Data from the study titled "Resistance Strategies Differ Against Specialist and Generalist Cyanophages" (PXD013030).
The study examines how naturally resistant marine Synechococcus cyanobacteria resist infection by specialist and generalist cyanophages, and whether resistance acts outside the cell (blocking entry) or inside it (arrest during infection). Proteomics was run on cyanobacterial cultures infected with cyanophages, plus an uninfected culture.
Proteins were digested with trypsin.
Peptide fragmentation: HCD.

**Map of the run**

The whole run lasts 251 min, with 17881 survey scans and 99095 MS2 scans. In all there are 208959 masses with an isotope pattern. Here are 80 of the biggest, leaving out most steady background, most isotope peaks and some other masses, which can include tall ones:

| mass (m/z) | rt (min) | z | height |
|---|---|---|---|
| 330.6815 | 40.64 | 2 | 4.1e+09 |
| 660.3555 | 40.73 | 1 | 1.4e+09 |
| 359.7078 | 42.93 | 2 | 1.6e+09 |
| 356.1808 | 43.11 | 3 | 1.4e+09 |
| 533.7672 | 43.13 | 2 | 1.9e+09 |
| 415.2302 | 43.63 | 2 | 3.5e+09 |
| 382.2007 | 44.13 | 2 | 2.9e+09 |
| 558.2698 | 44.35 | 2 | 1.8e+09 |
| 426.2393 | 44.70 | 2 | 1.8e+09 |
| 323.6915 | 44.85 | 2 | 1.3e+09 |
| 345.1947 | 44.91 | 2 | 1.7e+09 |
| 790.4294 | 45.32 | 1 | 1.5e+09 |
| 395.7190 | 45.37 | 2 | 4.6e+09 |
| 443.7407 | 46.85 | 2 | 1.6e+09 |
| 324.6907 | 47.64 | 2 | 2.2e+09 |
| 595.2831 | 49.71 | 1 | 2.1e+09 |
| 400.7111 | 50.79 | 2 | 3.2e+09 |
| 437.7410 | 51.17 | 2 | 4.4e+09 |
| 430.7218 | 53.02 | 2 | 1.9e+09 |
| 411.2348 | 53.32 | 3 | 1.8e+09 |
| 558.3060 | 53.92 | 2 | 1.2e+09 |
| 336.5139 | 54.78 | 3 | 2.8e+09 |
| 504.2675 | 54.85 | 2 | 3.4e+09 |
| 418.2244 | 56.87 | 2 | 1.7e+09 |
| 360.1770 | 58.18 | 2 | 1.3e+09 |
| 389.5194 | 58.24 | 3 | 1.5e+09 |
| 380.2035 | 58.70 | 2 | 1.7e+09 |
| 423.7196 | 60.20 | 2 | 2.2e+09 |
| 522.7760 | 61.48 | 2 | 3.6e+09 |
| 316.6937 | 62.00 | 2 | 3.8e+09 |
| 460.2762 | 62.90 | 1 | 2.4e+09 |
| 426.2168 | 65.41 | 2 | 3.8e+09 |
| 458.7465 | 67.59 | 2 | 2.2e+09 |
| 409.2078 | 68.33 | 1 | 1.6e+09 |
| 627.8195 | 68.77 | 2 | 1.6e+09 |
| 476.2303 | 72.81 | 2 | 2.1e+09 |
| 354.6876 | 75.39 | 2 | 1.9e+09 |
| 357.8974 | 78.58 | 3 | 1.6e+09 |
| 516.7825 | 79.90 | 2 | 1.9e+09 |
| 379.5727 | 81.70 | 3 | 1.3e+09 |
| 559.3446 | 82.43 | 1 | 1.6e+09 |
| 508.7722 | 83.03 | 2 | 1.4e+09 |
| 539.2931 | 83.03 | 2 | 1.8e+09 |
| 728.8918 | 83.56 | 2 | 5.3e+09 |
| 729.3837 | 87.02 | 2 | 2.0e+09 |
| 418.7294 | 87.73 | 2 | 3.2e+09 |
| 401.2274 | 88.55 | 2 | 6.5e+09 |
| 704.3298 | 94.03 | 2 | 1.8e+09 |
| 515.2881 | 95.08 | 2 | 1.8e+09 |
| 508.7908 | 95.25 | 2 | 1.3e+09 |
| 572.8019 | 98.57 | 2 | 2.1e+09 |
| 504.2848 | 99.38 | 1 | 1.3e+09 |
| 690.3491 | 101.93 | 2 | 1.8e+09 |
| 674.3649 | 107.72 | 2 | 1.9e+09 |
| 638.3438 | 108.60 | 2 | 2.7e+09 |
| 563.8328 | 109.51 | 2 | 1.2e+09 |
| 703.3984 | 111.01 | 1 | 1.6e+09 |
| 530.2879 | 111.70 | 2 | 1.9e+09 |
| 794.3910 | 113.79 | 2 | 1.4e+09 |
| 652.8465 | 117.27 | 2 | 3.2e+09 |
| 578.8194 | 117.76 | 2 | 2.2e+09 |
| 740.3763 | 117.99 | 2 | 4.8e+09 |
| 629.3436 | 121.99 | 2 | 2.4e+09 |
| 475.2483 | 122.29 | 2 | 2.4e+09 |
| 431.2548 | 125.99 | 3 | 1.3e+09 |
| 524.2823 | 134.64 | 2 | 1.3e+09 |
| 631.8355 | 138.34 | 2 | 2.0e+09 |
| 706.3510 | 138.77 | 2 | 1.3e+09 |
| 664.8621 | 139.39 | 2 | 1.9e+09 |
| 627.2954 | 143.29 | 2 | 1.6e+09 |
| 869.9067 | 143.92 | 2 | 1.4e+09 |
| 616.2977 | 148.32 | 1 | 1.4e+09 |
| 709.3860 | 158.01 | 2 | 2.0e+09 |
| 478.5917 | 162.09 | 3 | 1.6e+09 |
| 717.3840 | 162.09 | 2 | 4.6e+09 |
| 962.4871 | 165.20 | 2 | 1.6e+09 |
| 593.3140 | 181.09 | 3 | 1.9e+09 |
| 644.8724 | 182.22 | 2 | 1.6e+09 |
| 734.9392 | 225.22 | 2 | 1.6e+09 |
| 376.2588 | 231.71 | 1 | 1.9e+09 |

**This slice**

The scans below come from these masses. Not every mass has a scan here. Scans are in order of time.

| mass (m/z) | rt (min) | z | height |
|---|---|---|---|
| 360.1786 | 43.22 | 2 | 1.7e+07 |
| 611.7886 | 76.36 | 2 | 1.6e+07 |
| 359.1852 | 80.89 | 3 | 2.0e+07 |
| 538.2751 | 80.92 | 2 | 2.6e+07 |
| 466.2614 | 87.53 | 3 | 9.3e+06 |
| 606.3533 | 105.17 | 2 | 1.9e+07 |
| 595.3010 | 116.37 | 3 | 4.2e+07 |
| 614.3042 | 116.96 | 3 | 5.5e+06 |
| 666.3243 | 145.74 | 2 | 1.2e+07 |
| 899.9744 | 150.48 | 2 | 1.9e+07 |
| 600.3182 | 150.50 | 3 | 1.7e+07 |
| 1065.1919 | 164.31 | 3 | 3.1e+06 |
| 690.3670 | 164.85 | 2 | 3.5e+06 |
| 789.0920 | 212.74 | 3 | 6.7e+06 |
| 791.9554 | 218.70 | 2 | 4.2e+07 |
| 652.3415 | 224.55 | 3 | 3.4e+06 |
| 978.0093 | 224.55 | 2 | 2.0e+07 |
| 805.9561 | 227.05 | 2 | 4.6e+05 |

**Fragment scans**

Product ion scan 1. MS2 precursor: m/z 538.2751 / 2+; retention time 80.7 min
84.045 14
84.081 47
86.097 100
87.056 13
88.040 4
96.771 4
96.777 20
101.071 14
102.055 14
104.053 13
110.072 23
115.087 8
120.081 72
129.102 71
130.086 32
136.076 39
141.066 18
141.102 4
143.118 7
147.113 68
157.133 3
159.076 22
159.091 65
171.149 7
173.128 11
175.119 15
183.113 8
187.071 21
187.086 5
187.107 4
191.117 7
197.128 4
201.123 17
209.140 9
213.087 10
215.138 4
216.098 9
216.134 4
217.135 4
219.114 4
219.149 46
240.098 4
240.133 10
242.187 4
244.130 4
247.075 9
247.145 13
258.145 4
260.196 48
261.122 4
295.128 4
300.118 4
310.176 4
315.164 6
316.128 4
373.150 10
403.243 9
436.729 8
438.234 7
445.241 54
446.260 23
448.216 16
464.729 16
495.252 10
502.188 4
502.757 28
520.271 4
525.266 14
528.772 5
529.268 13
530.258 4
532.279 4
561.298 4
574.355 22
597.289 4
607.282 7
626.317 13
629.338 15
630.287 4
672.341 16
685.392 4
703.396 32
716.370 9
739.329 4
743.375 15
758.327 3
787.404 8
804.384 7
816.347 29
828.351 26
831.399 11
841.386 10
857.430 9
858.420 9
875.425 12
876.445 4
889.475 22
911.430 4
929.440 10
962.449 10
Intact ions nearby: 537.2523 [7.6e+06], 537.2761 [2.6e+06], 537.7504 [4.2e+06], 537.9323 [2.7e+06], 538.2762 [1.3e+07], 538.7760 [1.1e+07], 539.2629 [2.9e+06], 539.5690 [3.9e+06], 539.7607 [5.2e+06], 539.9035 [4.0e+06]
Annotated peaks: y1 +K (147.113), y2 +I (260.196), y4 +GE (446.260), y5 +K (574.355), y6 +E (703.396), y7 +W (889.475), y7^2 (445.241), y8^2 +D (502.757), b2 +AD (187.071), b3 +W (373.150), b4 +E (502.188), b5 +K (630.287), b7 +GE (816.347), b8 +I (929.440), y1-18 (129.102), y1-17 (130.086), y2-18 (242.187), y6-18 (685.392), y7-17^2 (436.729), b8-18 (911.430), a2 (159.076), p-18^2 (529.268), int(EK-18) (240.133), int(EK) (258.145), int(EKG) (315.164), int(WE) (316.128), imm(E-18) (84.045), imm(K-17) (84.081), imm(L/I) (86.097), imm(D) (88.040), imm(E) (102.055), imm(W) (159.091)
Peptide matches: {"ADWEKGEIK": 0.99}
Apparently also in the isolation window: LSADQIGESR, 2+, precursor 538.27. Ions: y1 (175.119), b2 (201.123), y4 (448.216), y5 (561.298), y7 (804.384), y8 (875.425), y9 (962.449)

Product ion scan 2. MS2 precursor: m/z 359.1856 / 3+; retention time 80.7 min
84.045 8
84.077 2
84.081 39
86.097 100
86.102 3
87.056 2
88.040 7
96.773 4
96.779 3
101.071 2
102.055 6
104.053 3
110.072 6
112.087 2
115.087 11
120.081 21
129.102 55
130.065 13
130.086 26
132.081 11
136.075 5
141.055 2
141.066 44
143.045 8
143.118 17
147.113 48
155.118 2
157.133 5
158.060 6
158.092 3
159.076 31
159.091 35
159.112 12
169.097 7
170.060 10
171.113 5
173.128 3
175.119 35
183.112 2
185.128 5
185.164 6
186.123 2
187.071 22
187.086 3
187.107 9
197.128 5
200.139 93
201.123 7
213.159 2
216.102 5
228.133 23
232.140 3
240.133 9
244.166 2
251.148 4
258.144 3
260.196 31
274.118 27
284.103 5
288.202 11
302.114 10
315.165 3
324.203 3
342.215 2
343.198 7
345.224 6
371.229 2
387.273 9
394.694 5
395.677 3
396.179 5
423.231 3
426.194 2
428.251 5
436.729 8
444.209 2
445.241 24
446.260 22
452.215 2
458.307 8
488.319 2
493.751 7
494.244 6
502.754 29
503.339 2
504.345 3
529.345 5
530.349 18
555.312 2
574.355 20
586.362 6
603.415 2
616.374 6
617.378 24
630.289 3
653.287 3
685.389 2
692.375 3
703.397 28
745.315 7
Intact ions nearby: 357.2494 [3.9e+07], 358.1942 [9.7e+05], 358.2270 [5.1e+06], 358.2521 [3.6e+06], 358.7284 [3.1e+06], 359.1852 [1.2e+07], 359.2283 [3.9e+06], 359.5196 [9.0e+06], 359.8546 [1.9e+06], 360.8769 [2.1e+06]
Same neutral mass as scan 1, at another charge and at about the same time. Shared peaks include that scan's b5, y1, y2, y4, y5, y6, y7^2 and y8^2.
Annotated peaks: y1 +K (147.113), y2 +I (260.196), y4 +GE (446.260), y5 +K (574.355), y6 +E (703.397), y7^2 +W (445.241), y8^2 +D (502.754), b2 +AD (187.071), b5 +WEK (630.289), y1-18 (129.102), y1-17 (130.086), y3-18 (371.229), y4-18 (428.251), y6-18 (685.389), y6-18^2 (343.198), y7-17^2 (436.729), y8-18^2 (493.751), y8-17^2 (494.244), a2 (159.076), int(EKG) (315.165), int(EKGE) (444.209), imm(E-18) (84.045), imm(K-17) (84.081), imm(L/I) (86.097), imm(D) (88.040), imm(E) (102.055), imm(W) (159.091)
Peptide matches: {"ADWEKGEIK": 0.99}

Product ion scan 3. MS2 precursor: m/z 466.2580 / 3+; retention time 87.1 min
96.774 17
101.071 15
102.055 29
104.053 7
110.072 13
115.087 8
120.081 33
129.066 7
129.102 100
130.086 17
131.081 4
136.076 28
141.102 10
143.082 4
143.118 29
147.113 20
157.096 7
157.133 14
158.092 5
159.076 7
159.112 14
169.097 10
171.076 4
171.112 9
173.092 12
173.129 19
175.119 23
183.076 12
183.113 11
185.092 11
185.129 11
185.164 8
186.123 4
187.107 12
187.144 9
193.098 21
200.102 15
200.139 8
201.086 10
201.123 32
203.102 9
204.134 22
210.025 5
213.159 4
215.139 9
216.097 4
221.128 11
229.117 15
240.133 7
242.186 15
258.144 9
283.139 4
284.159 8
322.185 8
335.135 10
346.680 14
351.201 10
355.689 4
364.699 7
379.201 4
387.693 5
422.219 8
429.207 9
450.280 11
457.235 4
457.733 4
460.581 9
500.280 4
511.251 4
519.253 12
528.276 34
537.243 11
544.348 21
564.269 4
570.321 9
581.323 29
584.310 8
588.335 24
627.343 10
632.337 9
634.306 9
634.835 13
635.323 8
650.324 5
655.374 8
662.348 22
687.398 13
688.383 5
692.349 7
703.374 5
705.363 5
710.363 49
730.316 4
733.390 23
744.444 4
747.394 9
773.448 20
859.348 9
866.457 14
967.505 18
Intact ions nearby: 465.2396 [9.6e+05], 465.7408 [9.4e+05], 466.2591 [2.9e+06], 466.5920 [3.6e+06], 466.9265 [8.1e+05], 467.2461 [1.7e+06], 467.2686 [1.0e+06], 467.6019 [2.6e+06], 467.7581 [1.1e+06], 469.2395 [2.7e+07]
Annotated peaks: y1 +K (147.113), y3 +FR (450.280), y4 +M (581.323), y5 +E (710.363), y5^2 (355.689), y7 +GV (866.457), y8 +T (967.505), y10^2 +TV (584.310), y11^2 +T (634.835), b6 (588.335), b7 +V (687.398), y1-18 (129.102), y1-17 (130.086), y5-18 (692.349), y5-18^2 (346.680), b3-18^2 (157.096), b6-18 (570.321), p-17^3 (460.581), int(VTG-18) (240.133), int(VTG) (258.144), imm(E) (102.055), imm(M) (104.053), imm(F) (120.081)
Peptide matches: {"KTTVTGVEMFRK": 0.99}

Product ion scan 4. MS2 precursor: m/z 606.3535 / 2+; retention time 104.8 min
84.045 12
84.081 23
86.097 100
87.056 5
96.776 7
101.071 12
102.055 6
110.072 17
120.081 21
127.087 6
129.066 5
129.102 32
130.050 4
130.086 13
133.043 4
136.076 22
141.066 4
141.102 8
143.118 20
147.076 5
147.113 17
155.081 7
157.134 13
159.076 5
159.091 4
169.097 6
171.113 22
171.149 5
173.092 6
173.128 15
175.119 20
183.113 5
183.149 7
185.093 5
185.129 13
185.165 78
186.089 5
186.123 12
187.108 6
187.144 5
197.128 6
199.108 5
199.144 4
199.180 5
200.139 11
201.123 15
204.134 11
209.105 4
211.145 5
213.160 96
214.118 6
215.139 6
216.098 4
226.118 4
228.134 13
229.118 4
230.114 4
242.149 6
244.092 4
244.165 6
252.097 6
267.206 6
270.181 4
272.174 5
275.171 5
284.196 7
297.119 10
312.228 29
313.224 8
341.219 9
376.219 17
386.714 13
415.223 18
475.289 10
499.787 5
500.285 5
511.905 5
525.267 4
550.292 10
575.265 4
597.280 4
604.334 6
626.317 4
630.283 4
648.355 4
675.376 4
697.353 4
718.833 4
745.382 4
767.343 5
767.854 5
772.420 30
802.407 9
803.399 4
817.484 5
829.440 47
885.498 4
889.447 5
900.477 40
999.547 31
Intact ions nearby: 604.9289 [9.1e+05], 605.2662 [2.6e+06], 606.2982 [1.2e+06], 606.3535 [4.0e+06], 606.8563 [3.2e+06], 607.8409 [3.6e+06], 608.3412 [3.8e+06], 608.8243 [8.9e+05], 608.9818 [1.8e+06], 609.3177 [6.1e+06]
Annotated peaks: no ion series assigned
Peptide matches: none found

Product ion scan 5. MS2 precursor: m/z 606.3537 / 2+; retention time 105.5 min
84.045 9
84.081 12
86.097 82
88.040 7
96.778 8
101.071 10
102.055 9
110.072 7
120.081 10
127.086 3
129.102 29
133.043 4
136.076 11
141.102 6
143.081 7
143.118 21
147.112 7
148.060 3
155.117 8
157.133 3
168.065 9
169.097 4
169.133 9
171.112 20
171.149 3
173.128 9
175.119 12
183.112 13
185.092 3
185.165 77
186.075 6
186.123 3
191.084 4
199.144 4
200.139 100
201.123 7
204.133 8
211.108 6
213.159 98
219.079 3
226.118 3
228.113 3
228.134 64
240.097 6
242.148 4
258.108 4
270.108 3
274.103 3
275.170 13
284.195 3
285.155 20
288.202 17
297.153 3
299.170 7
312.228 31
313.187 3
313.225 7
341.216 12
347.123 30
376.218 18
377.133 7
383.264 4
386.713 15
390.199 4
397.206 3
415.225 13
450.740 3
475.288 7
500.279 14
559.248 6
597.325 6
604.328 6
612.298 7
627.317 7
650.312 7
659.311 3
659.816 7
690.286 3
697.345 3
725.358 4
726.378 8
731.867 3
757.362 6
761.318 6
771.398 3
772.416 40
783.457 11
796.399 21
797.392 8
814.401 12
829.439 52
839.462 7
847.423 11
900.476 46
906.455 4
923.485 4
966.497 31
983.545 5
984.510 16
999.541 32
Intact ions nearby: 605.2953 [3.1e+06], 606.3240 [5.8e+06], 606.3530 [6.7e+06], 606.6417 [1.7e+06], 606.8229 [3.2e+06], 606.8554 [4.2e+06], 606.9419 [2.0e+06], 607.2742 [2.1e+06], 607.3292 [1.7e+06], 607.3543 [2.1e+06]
Annotated peaks: no ion series assigned
Peptide matches: no confident match

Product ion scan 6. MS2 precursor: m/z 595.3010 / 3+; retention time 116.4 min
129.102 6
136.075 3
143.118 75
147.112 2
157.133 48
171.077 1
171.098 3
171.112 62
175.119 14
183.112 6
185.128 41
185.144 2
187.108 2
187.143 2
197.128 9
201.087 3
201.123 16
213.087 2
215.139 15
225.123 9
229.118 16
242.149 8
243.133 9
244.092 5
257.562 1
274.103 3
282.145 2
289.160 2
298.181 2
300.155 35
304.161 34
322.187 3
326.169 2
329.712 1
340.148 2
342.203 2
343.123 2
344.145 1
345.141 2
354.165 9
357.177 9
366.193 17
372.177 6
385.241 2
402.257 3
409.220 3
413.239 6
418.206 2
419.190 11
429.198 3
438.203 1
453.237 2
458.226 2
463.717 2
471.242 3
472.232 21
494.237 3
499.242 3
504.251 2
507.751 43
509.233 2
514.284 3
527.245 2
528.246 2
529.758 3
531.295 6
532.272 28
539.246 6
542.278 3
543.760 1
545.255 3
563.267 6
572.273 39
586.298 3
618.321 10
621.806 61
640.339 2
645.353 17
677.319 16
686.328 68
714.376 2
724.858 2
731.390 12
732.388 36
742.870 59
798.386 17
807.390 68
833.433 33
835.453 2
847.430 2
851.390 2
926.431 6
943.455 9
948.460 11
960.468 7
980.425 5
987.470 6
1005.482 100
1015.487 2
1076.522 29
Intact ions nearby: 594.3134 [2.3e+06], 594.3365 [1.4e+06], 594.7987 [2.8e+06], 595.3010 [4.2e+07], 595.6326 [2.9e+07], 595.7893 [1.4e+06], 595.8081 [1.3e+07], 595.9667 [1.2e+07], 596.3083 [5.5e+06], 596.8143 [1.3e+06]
Annotated peaks: y1 +R (175.119), y3 +AR (402.257), y4 +E (531.295), y6^2 +AE (366.193), y8 +PD (943.455), y8^2 (472.232), y9^2 +A (507.751), y10^2 +E (572.273), y11^2 +V (621.806), y12^2 +E (686.328), y13^2 +L (742.870), y14^2 +E (807.390), b2 +AV (171.112), b3 +E (300.155), b4 +L (413.239), b5 +E (542.278), y8-17 (926.431), y8-17^2 (463.717), y9-17^2 (499.242), y10-18^2 (563.267), y12-18^2 (677.319), y14-18^2 (798.386), b3-18 (282.145), a2 (143.118), a4 (385.241), a5 (514.284), int(EA) (201.087), int(VE-28) (201.123), int(PD) (213.087), int(EL-28) (215.139), int(EL-18) (225.123), int(VE) (229.118), int(EL) (243.133), int(VEL) (342.203), int(ELE-18) (354.165), int(ELE) (372.177), int(EVEA) (429.198), int(VELE) (471.242)
Peptide matches: {"AVELEVEAPDAEEARR": 0.99}

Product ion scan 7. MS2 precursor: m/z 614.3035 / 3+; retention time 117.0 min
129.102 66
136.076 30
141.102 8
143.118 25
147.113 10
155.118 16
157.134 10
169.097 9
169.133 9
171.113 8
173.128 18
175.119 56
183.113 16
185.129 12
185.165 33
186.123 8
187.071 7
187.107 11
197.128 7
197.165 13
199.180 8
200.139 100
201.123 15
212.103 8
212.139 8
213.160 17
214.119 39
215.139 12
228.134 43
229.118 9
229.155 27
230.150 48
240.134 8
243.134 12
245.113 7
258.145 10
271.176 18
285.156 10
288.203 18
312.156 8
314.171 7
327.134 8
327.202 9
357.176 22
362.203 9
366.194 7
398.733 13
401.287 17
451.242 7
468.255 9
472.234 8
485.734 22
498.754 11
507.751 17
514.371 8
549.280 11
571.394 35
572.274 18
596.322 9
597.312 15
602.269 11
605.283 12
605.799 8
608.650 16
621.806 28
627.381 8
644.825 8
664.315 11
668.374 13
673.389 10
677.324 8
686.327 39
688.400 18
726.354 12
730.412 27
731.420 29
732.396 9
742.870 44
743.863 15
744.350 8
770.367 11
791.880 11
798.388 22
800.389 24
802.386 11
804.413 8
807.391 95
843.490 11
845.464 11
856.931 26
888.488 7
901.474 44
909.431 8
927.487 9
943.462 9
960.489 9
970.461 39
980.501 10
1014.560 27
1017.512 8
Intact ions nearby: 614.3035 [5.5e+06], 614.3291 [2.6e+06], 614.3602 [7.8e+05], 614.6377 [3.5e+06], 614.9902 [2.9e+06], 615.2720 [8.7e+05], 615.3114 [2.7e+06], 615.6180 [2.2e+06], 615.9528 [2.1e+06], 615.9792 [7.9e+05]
Against scan 6, this peptide measures about 57.01 Da heavier. Shared peaks include scan 6's y8, y8^2, y9^2, y10^2, y11^2, y12^2, y13^2 and y14^2.
Annotated peaks: y1 +R (175.119), y6^2 (366.194), y8 +PD (943.462), y8^2 (472.234), y9^2 +A (507.751), y10^2 +E (572.274), y11^2 +V (621.806), y12^2 +E (686.327), y13^2 +L (742.870), y14^2 +E (807.391), y15^2 +V (856.931), b2 +[+57.0215]-AV (228.134), b3 +E (357.176), y12-18^2 (677.324), y14-18^2 (798.388), a2 (200.139)
Peptide matches: {"[+57.0215]-AVELEVEAPDAEEARR": 0.85}

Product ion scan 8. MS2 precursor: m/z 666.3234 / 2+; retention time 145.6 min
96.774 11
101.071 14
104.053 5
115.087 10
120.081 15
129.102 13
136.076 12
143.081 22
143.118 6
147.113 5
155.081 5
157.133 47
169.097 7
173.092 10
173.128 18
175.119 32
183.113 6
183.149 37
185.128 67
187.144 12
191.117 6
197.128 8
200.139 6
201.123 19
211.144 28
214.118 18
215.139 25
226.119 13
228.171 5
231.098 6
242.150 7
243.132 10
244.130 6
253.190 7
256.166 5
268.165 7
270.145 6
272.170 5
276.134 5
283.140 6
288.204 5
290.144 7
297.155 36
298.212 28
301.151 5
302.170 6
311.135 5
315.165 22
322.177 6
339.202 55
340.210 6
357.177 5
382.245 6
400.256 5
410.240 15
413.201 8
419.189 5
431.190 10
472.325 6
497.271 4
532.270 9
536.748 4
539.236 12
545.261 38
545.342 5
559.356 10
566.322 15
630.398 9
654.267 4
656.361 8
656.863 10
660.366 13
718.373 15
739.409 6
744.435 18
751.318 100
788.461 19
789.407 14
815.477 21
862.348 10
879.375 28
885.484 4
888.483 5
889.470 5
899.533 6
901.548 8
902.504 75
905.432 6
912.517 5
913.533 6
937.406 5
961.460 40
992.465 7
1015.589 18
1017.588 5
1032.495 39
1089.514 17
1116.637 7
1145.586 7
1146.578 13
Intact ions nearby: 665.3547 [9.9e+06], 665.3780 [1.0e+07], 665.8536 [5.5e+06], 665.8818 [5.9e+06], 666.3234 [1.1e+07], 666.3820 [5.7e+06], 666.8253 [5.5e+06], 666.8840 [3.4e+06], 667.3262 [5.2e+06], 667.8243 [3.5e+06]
Annotated peaks: y1 +R (175.119), y4 +FC[+57.0215]G (539.236), y5 +D (654.267), y6 +P (751.318), y7 +Q (879.375), y8 +I (992.465), y9 +P (1089.514), y9^2 (545.261), b2 +EL (243.132), y7-17 (862.348), y7-18^2 (431.190), y9-17^2 (536.748), b3-18 (322.177), b6-18 (660.366), a2 (215.139), int(PIQ) (339.202), imm(Q) (101.071), imm(F) (120.081)
Peptide matches: {"ELPIQPDFC[+57.0215]GR": 0.99}
Apparently also in the isolation window: AAATISANASAIIR, 2+, precursor 665.38. Ions: b2 (143.081), b3 (214.118), y2 (288.204), b4 (315.165), y4 (472.325), y5 (559.356), y7 (744.435), y8 (815.477), y9 (902.504), y10 (1015.589), y11 (1116.637)

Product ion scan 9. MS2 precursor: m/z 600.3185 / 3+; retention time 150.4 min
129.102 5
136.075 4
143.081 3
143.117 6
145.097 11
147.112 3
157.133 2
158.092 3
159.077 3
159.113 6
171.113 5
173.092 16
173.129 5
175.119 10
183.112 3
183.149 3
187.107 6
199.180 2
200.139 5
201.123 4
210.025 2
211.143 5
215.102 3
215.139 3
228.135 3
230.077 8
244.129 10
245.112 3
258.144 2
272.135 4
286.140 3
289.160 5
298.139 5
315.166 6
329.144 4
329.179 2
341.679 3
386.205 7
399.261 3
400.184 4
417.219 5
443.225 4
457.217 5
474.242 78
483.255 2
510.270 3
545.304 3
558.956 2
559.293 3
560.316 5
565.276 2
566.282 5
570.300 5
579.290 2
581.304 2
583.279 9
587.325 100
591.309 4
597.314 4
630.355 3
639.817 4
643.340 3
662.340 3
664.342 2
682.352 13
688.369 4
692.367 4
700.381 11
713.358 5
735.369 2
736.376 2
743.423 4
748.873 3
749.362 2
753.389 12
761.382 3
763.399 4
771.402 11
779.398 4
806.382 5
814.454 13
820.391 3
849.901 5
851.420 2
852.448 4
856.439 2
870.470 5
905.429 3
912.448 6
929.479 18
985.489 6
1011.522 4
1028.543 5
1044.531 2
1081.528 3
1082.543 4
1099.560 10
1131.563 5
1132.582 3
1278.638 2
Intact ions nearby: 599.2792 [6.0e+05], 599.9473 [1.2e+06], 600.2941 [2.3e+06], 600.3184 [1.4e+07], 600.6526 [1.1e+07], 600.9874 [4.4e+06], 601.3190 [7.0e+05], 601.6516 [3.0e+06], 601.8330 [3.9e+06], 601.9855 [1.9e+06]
Annotated peaks: y1 +R (175.119), y2 +N (289.160), y3 +Q (417.219), y4 +G (474.242), y5 +L (587.325), y7 +NI (814.454), y8 +D (929.479), y9 +V (1028.543), b2 +TA (173.092), b3 +A (244.129), b4 +A (315.166), b5 +Q (443.225), b9 (771.402), b10 +V (870.470), b11 +D (985.489), y1-17 (158.092), y2-17 (272.135), y4-17 (457.217), y5-17 (570.300), y8-17 (912.448), y9-17 (1011.522), y10-17 (1082.543), y11-17^2 (591.309), b7-18 (583.279), b8-18 (682.352), b9-18 (753.389), b10-18 (852.448), b12-18 (1081.528), a2 (145.097), int(AA) (143.081), int(VA-28) (143.117), int(GT) (159.077), int(VA) (171.113), int(TV-28) (173.129), int(TV-18) (183.112), int(VD-28) (187.107), int(NI-28) (200.139), int(TV) (201.123), int(VD) (215.102), int(NI) (228.135), int(DN) (230.077), int(GTV) (258.144), int(AVD) (286.140), int(VDN) (329.144), int(GTVA) (329.179), int(QGTV) (386.205), int(AVDN) (400.184)
Peptide matches: {"TAAAQGTVAVDNILGQNR": 0.99}

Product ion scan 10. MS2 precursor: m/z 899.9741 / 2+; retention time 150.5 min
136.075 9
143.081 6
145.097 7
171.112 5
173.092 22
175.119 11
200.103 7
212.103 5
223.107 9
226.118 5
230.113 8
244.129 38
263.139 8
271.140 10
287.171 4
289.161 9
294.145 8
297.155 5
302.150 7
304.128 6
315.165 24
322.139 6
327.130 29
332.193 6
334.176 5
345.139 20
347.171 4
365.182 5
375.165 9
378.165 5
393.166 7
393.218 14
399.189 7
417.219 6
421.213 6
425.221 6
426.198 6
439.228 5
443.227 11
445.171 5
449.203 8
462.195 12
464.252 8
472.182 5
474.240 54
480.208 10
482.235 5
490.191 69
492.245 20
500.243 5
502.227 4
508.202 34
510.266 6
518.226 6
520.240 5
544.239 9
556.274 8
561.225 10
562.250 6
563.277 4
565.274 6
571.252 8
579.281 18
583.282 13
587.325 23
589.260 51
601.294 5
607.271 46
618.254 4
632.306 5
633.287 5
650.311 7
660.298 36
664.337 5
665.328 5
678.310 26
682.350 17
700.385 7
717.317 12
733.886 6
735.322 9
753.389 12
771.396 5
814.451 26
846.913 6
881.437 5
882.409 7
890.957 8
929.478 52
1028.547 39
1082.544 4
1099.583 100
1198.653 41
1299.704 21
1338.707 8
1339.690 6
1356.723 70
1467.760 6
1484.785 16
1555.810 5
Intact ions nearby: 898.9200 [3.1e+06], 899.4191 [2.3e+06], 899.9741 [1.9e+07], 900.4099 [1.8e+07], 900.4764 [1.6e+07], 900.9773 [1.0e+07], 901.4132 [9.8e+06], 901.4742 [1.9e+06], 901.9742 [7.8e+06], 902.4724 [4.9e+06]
The same neutral mass as scan 9, at another charge and at about the same time. Recurring here: scan 9's y1, y2, y3, y4, y5, y7, y8 and y9.
Annotated peaks: y1 +R (175.119), y2 +N (289.161), y3 +Q (417.219), y4 +G (474.240), y5 +L (587.325), y7 +NI (814.451), y8 +D (929.478), y9 +V (1028.547), y10 +A (1099.583), y11 +V (1198.653), y12 +T (1299.704), y13 +G (1356.723), y14 +Q (1484.785), y15 +A (1555.810), b2 +TA (173.092), b3 +A (244.129), b4 +A (315.165), b5 +Q (443.227), b6 +G (500.243), b7 +T (601.294), b9 +VA (771.396), y13-18 (1338.707), y13-17 (1339.690), y14-17 (1467.760), y14-18^2 (733.886), b3-18 (226.118), b4-18 (297.155), b5-17 (426.198), b6-18 (482.235), b7-18 (583.282), b8-18 (682.350), b9-18 (753.389), a2 (145.097), a4 (287.171), int(AA) (143.081), int(VA) (171.112), int(AQ) (200.103), int(AAQ) (271.140)
Peptide matches: {"TAAAQGTVAVDNILGQNR": 0.99}

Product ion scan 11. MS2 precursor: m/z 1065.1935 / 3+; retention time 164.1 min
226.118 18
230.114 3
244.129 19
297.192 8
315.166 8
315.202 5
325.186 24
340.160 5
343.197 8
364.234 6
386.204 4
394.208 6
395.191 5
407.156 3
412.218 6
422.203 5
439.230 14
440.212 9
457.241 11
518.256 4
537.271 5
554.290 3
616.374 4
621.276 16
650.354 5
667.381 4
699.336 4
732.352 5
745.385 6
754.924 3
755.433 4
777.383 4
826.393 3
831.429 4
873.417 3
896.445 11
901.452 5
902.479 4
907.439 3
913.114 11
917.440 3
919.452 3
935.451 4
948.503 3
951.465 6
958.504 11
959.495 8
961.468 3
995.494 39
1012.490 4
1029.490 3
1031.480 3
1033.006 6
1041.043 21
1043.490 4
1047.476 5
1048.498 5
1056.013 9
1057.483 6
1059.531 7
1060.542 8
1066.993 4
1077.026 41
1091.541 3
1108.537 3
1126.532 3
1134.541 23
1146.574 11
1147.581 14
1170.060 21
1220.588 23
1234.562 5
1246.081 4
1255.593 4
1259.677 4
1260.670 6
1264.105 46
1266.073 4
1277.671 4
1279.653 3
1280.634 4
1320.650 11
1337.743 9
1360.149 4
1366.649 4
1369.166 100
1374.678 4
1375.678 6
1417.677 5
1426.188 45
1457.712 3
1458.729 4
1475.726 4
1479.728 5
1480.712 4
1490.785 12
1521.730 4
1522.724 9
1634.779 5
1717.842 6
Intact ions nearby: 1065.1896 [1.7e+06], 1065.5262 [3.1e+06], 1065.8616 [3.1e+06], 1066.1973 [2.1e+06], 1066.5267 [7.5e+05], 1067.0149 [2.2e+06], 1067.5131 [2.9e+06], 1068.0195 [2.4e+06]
Annotated peaks: y5 (621.276), y12 (1366.649), y16^2 (896.445), y18^2 +PT (995.494), y19^2 +Y (1077.026), y20^2 +D (1134.541), y21^2 +A (1170.060), y22^2 +T (1220.588), y23^2 +S (1264.105), y24^2 +I (1320.650), y25^2 +P (1369.166), y26^2 +N (1426.188), y27^2 +V (1475.726), b3 +AAT (244.129), b4 +V (343.197), b5 +N (457.241), b6 +P (554.290), b7 +I (667.381), y23-17^2 (1255.593), y25-18^2 (1360.149), y26-17^2 (1417.677), b3-18 (226.118), b4-18 (325.186), b5-18 (439.230), b5-17 (440.212), b6-17 (537.271), b7-17 (650.354), b28-18^2 (1457.712), a4 (315.202), int(TVN) (315.166), int(ATVN) (386.204), int(TVNP) (412.218)
Peptide matches: {"AATVNPISTADYPTPATRPGYSLLDC[+57.0215]QASR": 0.90}

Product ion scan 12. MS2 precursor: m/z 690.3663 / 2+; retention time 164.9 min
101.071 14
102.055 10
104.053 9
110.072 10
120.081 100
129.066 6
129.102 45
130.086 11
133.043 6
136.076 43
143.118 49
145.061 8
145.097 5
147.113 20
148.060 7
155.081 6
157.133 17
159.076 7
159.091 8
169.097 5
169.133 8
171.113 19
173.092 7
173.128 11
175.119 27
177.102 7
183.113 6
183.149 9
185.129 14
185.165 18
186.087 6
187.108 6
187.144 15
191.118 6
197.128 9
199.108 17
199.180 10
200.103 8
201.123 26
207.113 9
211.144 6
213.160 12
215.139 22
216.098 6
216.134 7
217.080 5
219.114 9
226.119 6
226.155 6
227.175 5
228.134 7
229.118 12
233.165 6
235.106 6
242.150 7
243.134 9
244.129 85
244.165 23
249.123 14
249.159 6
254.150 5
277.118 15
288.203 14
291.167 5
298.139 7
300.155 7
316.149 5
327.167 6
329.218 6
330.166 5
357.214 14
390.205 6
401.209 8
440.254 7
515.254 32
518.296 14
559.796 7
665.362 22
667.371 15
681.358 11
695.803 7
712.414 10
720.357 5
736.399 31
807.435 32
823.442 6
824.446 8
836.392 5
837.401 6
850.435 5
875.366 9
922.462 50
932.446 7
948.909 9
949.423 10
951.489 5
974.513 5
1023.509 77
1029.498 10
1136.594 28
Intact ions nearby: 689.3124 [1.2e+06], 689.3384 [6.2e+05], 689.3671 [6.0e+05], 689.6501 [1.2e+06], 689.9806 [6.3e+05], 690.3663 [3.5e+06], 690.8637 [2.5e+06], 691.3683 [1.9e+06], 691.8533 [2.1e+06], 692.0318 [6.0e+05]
Annotated peaks: y1 +R (175.119), y2 +L (288.203), y4 +TE (518.296), y5 +F (665.362), y6 +A (736.399), y7 +A (807.435), y8 +D (922.462), y9 +T (1023.509), y10 +L (1136.594), b2 +SG (145.061), b3 +V (244.129), b4 +L (357.214), y10-18^2 (559.796), b3-18 (226.119), b5-18 (440.254), a3 (216.134), a4 (329.218), p-18^2 (681.358), int(LTD) (330.166), imm(E) (102.055), imm(F) (120.081)
Peptide matches: {"SGVLTDAAFTELR": 0.90}

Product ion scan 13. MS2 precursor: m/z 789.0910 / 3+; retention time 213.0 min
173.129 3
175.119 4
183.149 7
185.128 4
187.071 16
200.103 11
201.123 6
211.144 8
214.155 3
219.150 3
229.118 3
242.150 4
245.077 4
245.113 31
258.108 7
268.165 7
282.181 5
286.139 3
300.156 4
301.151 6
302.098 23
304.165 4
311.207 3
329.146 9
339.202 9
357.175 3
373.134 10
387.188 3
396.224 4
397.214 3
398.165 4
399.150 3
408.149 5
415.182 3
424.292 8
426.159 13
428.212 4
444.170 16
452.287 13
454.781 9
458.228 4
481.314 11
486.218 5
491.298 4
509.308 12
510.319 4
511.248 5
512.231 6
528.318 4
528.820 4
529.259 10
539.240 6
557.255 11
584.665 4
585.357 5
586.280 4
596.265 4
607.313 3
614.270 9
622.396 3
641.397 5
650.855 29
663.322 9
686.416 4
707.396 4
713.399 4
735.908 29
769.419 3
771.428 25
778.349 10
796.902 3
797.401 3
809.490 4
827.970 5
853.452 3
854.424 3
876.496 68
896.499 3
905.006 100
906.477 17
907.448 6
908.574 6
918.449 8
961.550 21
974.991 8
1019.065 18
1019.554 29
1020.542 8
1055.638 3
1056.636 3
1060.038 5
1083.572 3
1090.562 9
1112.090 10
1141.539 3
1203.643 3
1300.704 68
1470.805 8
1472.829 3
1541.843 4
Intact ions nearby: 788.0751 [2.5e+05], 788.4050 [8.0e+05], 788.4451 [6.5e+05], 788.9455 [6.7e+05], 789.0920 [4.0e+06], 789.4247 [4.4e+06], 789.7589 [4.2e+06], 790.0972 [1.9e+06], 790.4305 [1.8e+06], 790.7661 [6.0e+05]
Annotated peaks: y1 +R (175.119), y5 (663.322), y6 +D (778.349), y9 +AIK (1090.562), y10 +L (1203.643), y11 +P (1300.704), y11^2 (650.855), y12^2 +L (707.396), y13 +G (1470.805), y13^2 (735.908), y14 +A (1541.843), y14^2 (771.428), y15^2 +L (827.970), y16^2 +P (876.496), y17^2 +G (905.006), y18^2 +L (961.550), y19^2 +D (1019.065), y20^2 +E (1083.572), y21^2 +G (1112.090), b3 +AAG (200.103), b4 +E (329.146), b5 +D (444.170), b6 +L (557.255), b7 +G (614.270), y17-17^2 (896.499), b5-18 (426.159), b6-18 (539.240), b7-18 (596.265), a4 (301.151), a6 (529.259), a7 (586.280), int(PL-28) (183.149), int(LA) (185.128), int(GE) (187.071), int(DL-28) (201.123), int(PL) (211.144), int(DL) (229.118), int(LAG) (242.150), int(ED) (245.077), int(AGE) (258.108), int(LGP) (268.165), int(PLA) (282.181), int(DLG) (286.139), int(GED) (302.098), int(GPLA) (339.202), int(AGED) (373.134), int(GEDL) (415.182), int(PLAGL) (452.287)
Peptide matches: {"AAGEDLGPLAGLPLAIKDNLC[+57.0215]TR": 0.99}

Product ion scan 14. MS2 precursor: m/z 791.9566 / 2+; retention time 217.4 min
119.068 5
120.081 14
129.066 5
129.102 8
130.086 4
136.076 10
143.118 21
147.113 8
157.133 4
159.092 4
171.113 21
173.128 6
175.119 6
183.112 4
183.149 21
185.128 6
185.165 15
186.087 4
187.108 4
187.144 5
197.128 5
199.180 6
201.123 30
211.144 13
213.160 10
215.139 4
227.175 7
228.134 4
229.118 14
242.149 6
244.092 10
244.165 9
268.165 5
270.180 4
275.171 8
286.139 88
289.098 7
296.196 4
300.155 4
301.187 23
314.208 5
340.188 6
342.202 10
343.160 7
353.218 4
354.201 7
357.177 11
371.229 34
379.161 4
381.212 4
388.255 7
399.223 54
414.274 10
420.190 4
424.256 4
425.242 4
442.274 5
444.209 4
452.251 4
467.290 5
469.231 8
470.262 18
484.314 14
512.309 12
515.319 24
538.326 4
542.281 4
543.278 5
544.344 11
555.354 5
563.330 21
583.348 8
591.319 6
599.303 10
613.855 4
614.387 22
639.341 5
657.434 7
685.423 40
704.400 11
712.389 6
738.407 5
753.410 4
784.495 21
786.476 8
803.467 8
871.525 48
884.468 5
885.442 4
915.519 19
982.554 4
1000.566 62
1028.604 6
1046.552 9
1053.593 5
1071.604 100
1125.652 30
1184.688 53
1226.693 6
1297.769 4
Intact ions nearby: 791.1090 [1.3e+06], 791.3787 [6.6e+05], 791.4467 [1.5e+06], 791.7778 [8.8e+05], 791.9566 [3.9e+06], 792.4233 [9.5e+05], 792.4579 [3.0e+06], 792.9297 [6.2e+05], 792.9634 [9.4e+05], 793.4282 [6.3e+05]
Annotated peaks: y1 +K (147.113), y2 +P (244.165), y3 +G (301.187), y4 +L (414.274), y5 +T (515.319), y6 +V (614.387), y7 +A (685.423), y8 +V (784.495), y9 +S (871.525), y10 +E (1000.566), y11 +A (1071.604), y12 +L (1184.688), y13 +I (1297.769), b2 +GI (171.113), b3 +D (286.139), b4 +I (399.223), b5 +L (512.309), b6 +A (583.348), b7 +E (712.389), y1-18 (129.102), y1-17 (130.086), y10-18 (982.554), y11-18 (1053.593), b4-18 (381.212), a2 (143.118), a4 (371.229), a5 (484.314), a6 (555.354), int(LA-28) (157.133), int(VT-28) (173.128), int(VT-18) (183.112), int(LA) (185.128), int(SV) (187.108), int(TL-28) (187.144), int(TL-18) (197.128), int(IL-28) (199.180), int(VT) (201.123), int(TL) (215.139), int(IL) (227.175), int(ID) (229.118), int(LGP) (268.165), int(VAV) (270.180), int(VTL-18) (296.196), int(VTL) (314.208), int(IDI) (342.202)
Peptide matches: {"GIDILAESVAVTLGPK": 0.99}

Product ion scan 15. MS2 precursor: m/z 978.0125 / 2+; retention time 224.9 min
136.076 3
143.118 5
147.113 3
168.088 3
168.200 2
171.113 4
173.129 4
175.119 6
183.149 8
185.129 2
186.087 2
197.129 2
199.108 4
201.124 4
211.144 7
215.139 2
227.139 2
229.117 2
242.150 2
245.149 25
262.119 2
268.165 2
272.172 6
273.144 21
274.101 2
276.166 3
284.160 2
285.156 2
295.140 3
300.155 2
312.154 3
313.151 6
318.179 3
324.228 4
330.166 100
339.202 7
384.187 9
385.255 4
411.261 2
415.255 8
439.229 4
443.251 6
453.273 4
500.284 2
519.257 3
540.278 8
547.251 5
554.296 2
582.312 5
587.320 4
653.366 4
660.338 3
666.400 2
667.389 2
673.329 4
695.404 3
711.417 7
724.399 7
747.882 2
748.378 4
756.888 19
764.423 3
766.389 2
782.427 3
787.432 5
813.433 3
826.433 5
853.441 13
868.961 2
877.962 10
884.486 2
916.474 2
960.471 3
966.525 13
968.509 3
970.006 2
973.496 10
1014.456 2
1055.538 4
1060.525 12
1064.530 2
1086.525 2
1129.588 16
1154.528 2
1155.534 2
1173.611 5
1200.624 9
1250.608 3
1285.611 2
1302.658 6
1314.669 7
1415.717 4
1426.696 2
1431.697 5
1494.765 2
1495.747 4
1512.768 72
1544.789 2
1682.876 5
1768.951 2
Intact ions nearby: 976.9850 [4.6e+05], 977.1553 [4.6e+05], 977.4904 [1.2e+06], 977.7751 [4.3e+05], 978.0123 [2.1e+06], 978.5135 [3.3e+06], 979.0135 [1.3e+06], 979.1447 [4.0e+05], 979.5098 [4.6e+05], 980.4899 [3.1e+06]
Annotated peaks: y1 +R (175.119), y2 +P (272.172), y3 +L (385.255), y4 +D (500.284), y5 +S (587.320), y7 +SL (787.432), y8 +E (916.474), y9 +G (973.496), y10 +S (1060.525), y11 +L (1173.611), y12 +E (1302.658), y13 +E (1431.697), y14 +L (1544.789), y16^2 +PL (877.962), b2 +SI (201.124), b4 +PL (411.261), b7 +LEE (782.427), y16-18^2 (868.961), b7-18 (764.423), a2 (173.129)
Peptide matches: {"SIPLLEELSGESLSDLPR": 0.90}

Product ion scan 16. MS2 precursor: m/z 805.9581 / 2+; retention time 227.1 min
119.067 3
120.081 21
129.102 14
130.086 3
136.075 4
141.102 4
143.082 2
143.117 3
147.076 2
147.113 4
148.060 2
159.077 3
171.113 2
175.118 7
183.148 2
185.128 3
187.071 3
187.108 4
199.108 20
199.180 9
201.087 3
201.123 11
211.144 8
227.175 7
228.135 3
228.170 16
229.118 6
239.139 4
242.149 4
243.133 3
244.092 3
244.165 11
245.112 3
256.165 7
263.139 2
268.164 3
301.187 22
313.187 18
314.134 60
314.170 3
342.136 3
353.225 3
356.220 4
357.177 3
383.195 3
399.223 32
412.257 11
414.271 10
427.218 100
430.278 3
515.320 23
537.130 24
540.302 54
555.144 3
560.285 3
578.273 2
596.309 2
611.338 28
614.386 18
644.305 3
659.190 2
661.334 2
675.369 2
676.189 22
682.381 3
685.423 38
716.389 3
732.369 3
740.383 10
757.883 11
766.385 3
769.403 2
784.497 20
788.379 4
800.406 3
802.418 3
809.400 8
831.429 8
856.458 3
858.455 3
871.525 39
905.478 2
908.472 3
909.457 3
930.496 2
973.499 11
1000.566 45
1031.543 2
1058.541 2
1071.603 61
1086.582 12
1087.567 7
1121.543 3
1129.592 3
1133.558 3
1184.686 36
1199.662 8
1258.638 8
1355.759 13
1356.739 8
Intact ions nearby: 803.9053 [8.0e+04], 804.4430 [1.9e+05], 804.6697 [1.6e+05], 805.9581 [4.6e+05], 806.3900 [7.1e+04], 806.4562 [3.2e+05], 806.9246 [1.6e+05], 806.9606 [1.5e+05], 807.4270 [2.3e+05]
Compared with scan 14, this peptide measures about 28.00 Da heavier. Recurring here: that scan's y5, y6, y7, y8, y9, y10, y11 and y12. Shifted by that mass: that scan's b3 to 314.134, b4 to 427.218, b5 to 540.302, b6 to 611.338, b7 to 740.383.
Annotated peaks: y1 +K (147.113), y2 +P (244.165), y3 +G (301.187), y4 +L (414.271), y5 +T (515.320), y6 +V (614.386), y7 +A (685.423), y8 +V (784.497), y9 +S (871.525), y10 +E (1000.566), y11 +A (1071.603), y12 +L (1184.686), b2 +[+27.9949]-GI (199.108), b3 +D (314.134), b4 +I (427.218), b5 +L (540.302), b6 +A (611.338), b7 +E (740.383), y1-18 (129.102), y1-17 (130.086), b8-18 (809.400), b9-18 (908.472), a2 (171.113), a4 (399.223), int(LA) (185.128), int(SV) (187.108), int(IL-28) (199.180), int(AE) (201.087), int(VT) (201.123), int(IL) (227.175), int(ID) (229.118), int(LGP) (268.164), int(LAE) (314.170)
Peptide matches: {"[+27.9949]-GIDILAESVAVTLGPK": 0.90}

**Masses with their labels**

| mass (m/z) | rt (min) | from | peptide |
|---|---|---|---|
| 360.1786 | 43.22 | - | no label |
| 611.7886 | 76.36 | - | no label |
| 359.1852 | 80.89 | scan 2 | ADWEKGEIK |
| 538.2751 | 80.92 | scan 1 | ADWEKGEIK |
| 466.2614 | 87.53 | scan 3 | KTTVTGVEMFRK |
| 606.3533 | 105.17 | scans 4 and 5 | no label |
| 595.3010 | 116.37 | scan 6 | AVELEVEAPDAEEARR |
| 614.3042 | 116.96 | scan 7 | [+57.0215]-AVELEVEAPDAEEARR |
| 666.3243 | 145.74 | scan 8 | ELPIQPDFC[+57.0215]GR |
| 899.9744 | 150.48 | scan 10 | TAAAQGTVAVDNILGQNR |
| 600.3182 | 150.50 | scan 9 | TAAAQGTVAVDNILGQNR |
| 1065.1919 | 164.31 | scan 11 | AATVNPISTADYPTPATRPGYSLLDC[+57.0215]QASR |
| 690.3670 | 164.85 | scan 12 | SGVLTDAAFTELR |
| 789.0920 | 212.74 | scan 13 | AAGEDLGPLAGLPLAIKDNLC[+57.0215]TR |
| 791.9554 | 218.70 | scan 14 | GIDILAESVAVTLGPK |
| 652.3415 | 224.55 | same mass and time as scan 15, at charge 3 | SIPLLEELSGESLSDLPR |
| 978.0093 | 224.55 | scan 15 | SIPLLEELSGESLSDLPR |
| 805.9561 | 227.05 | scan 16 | [+27.9949]-GIDILAESVAVTLGPK |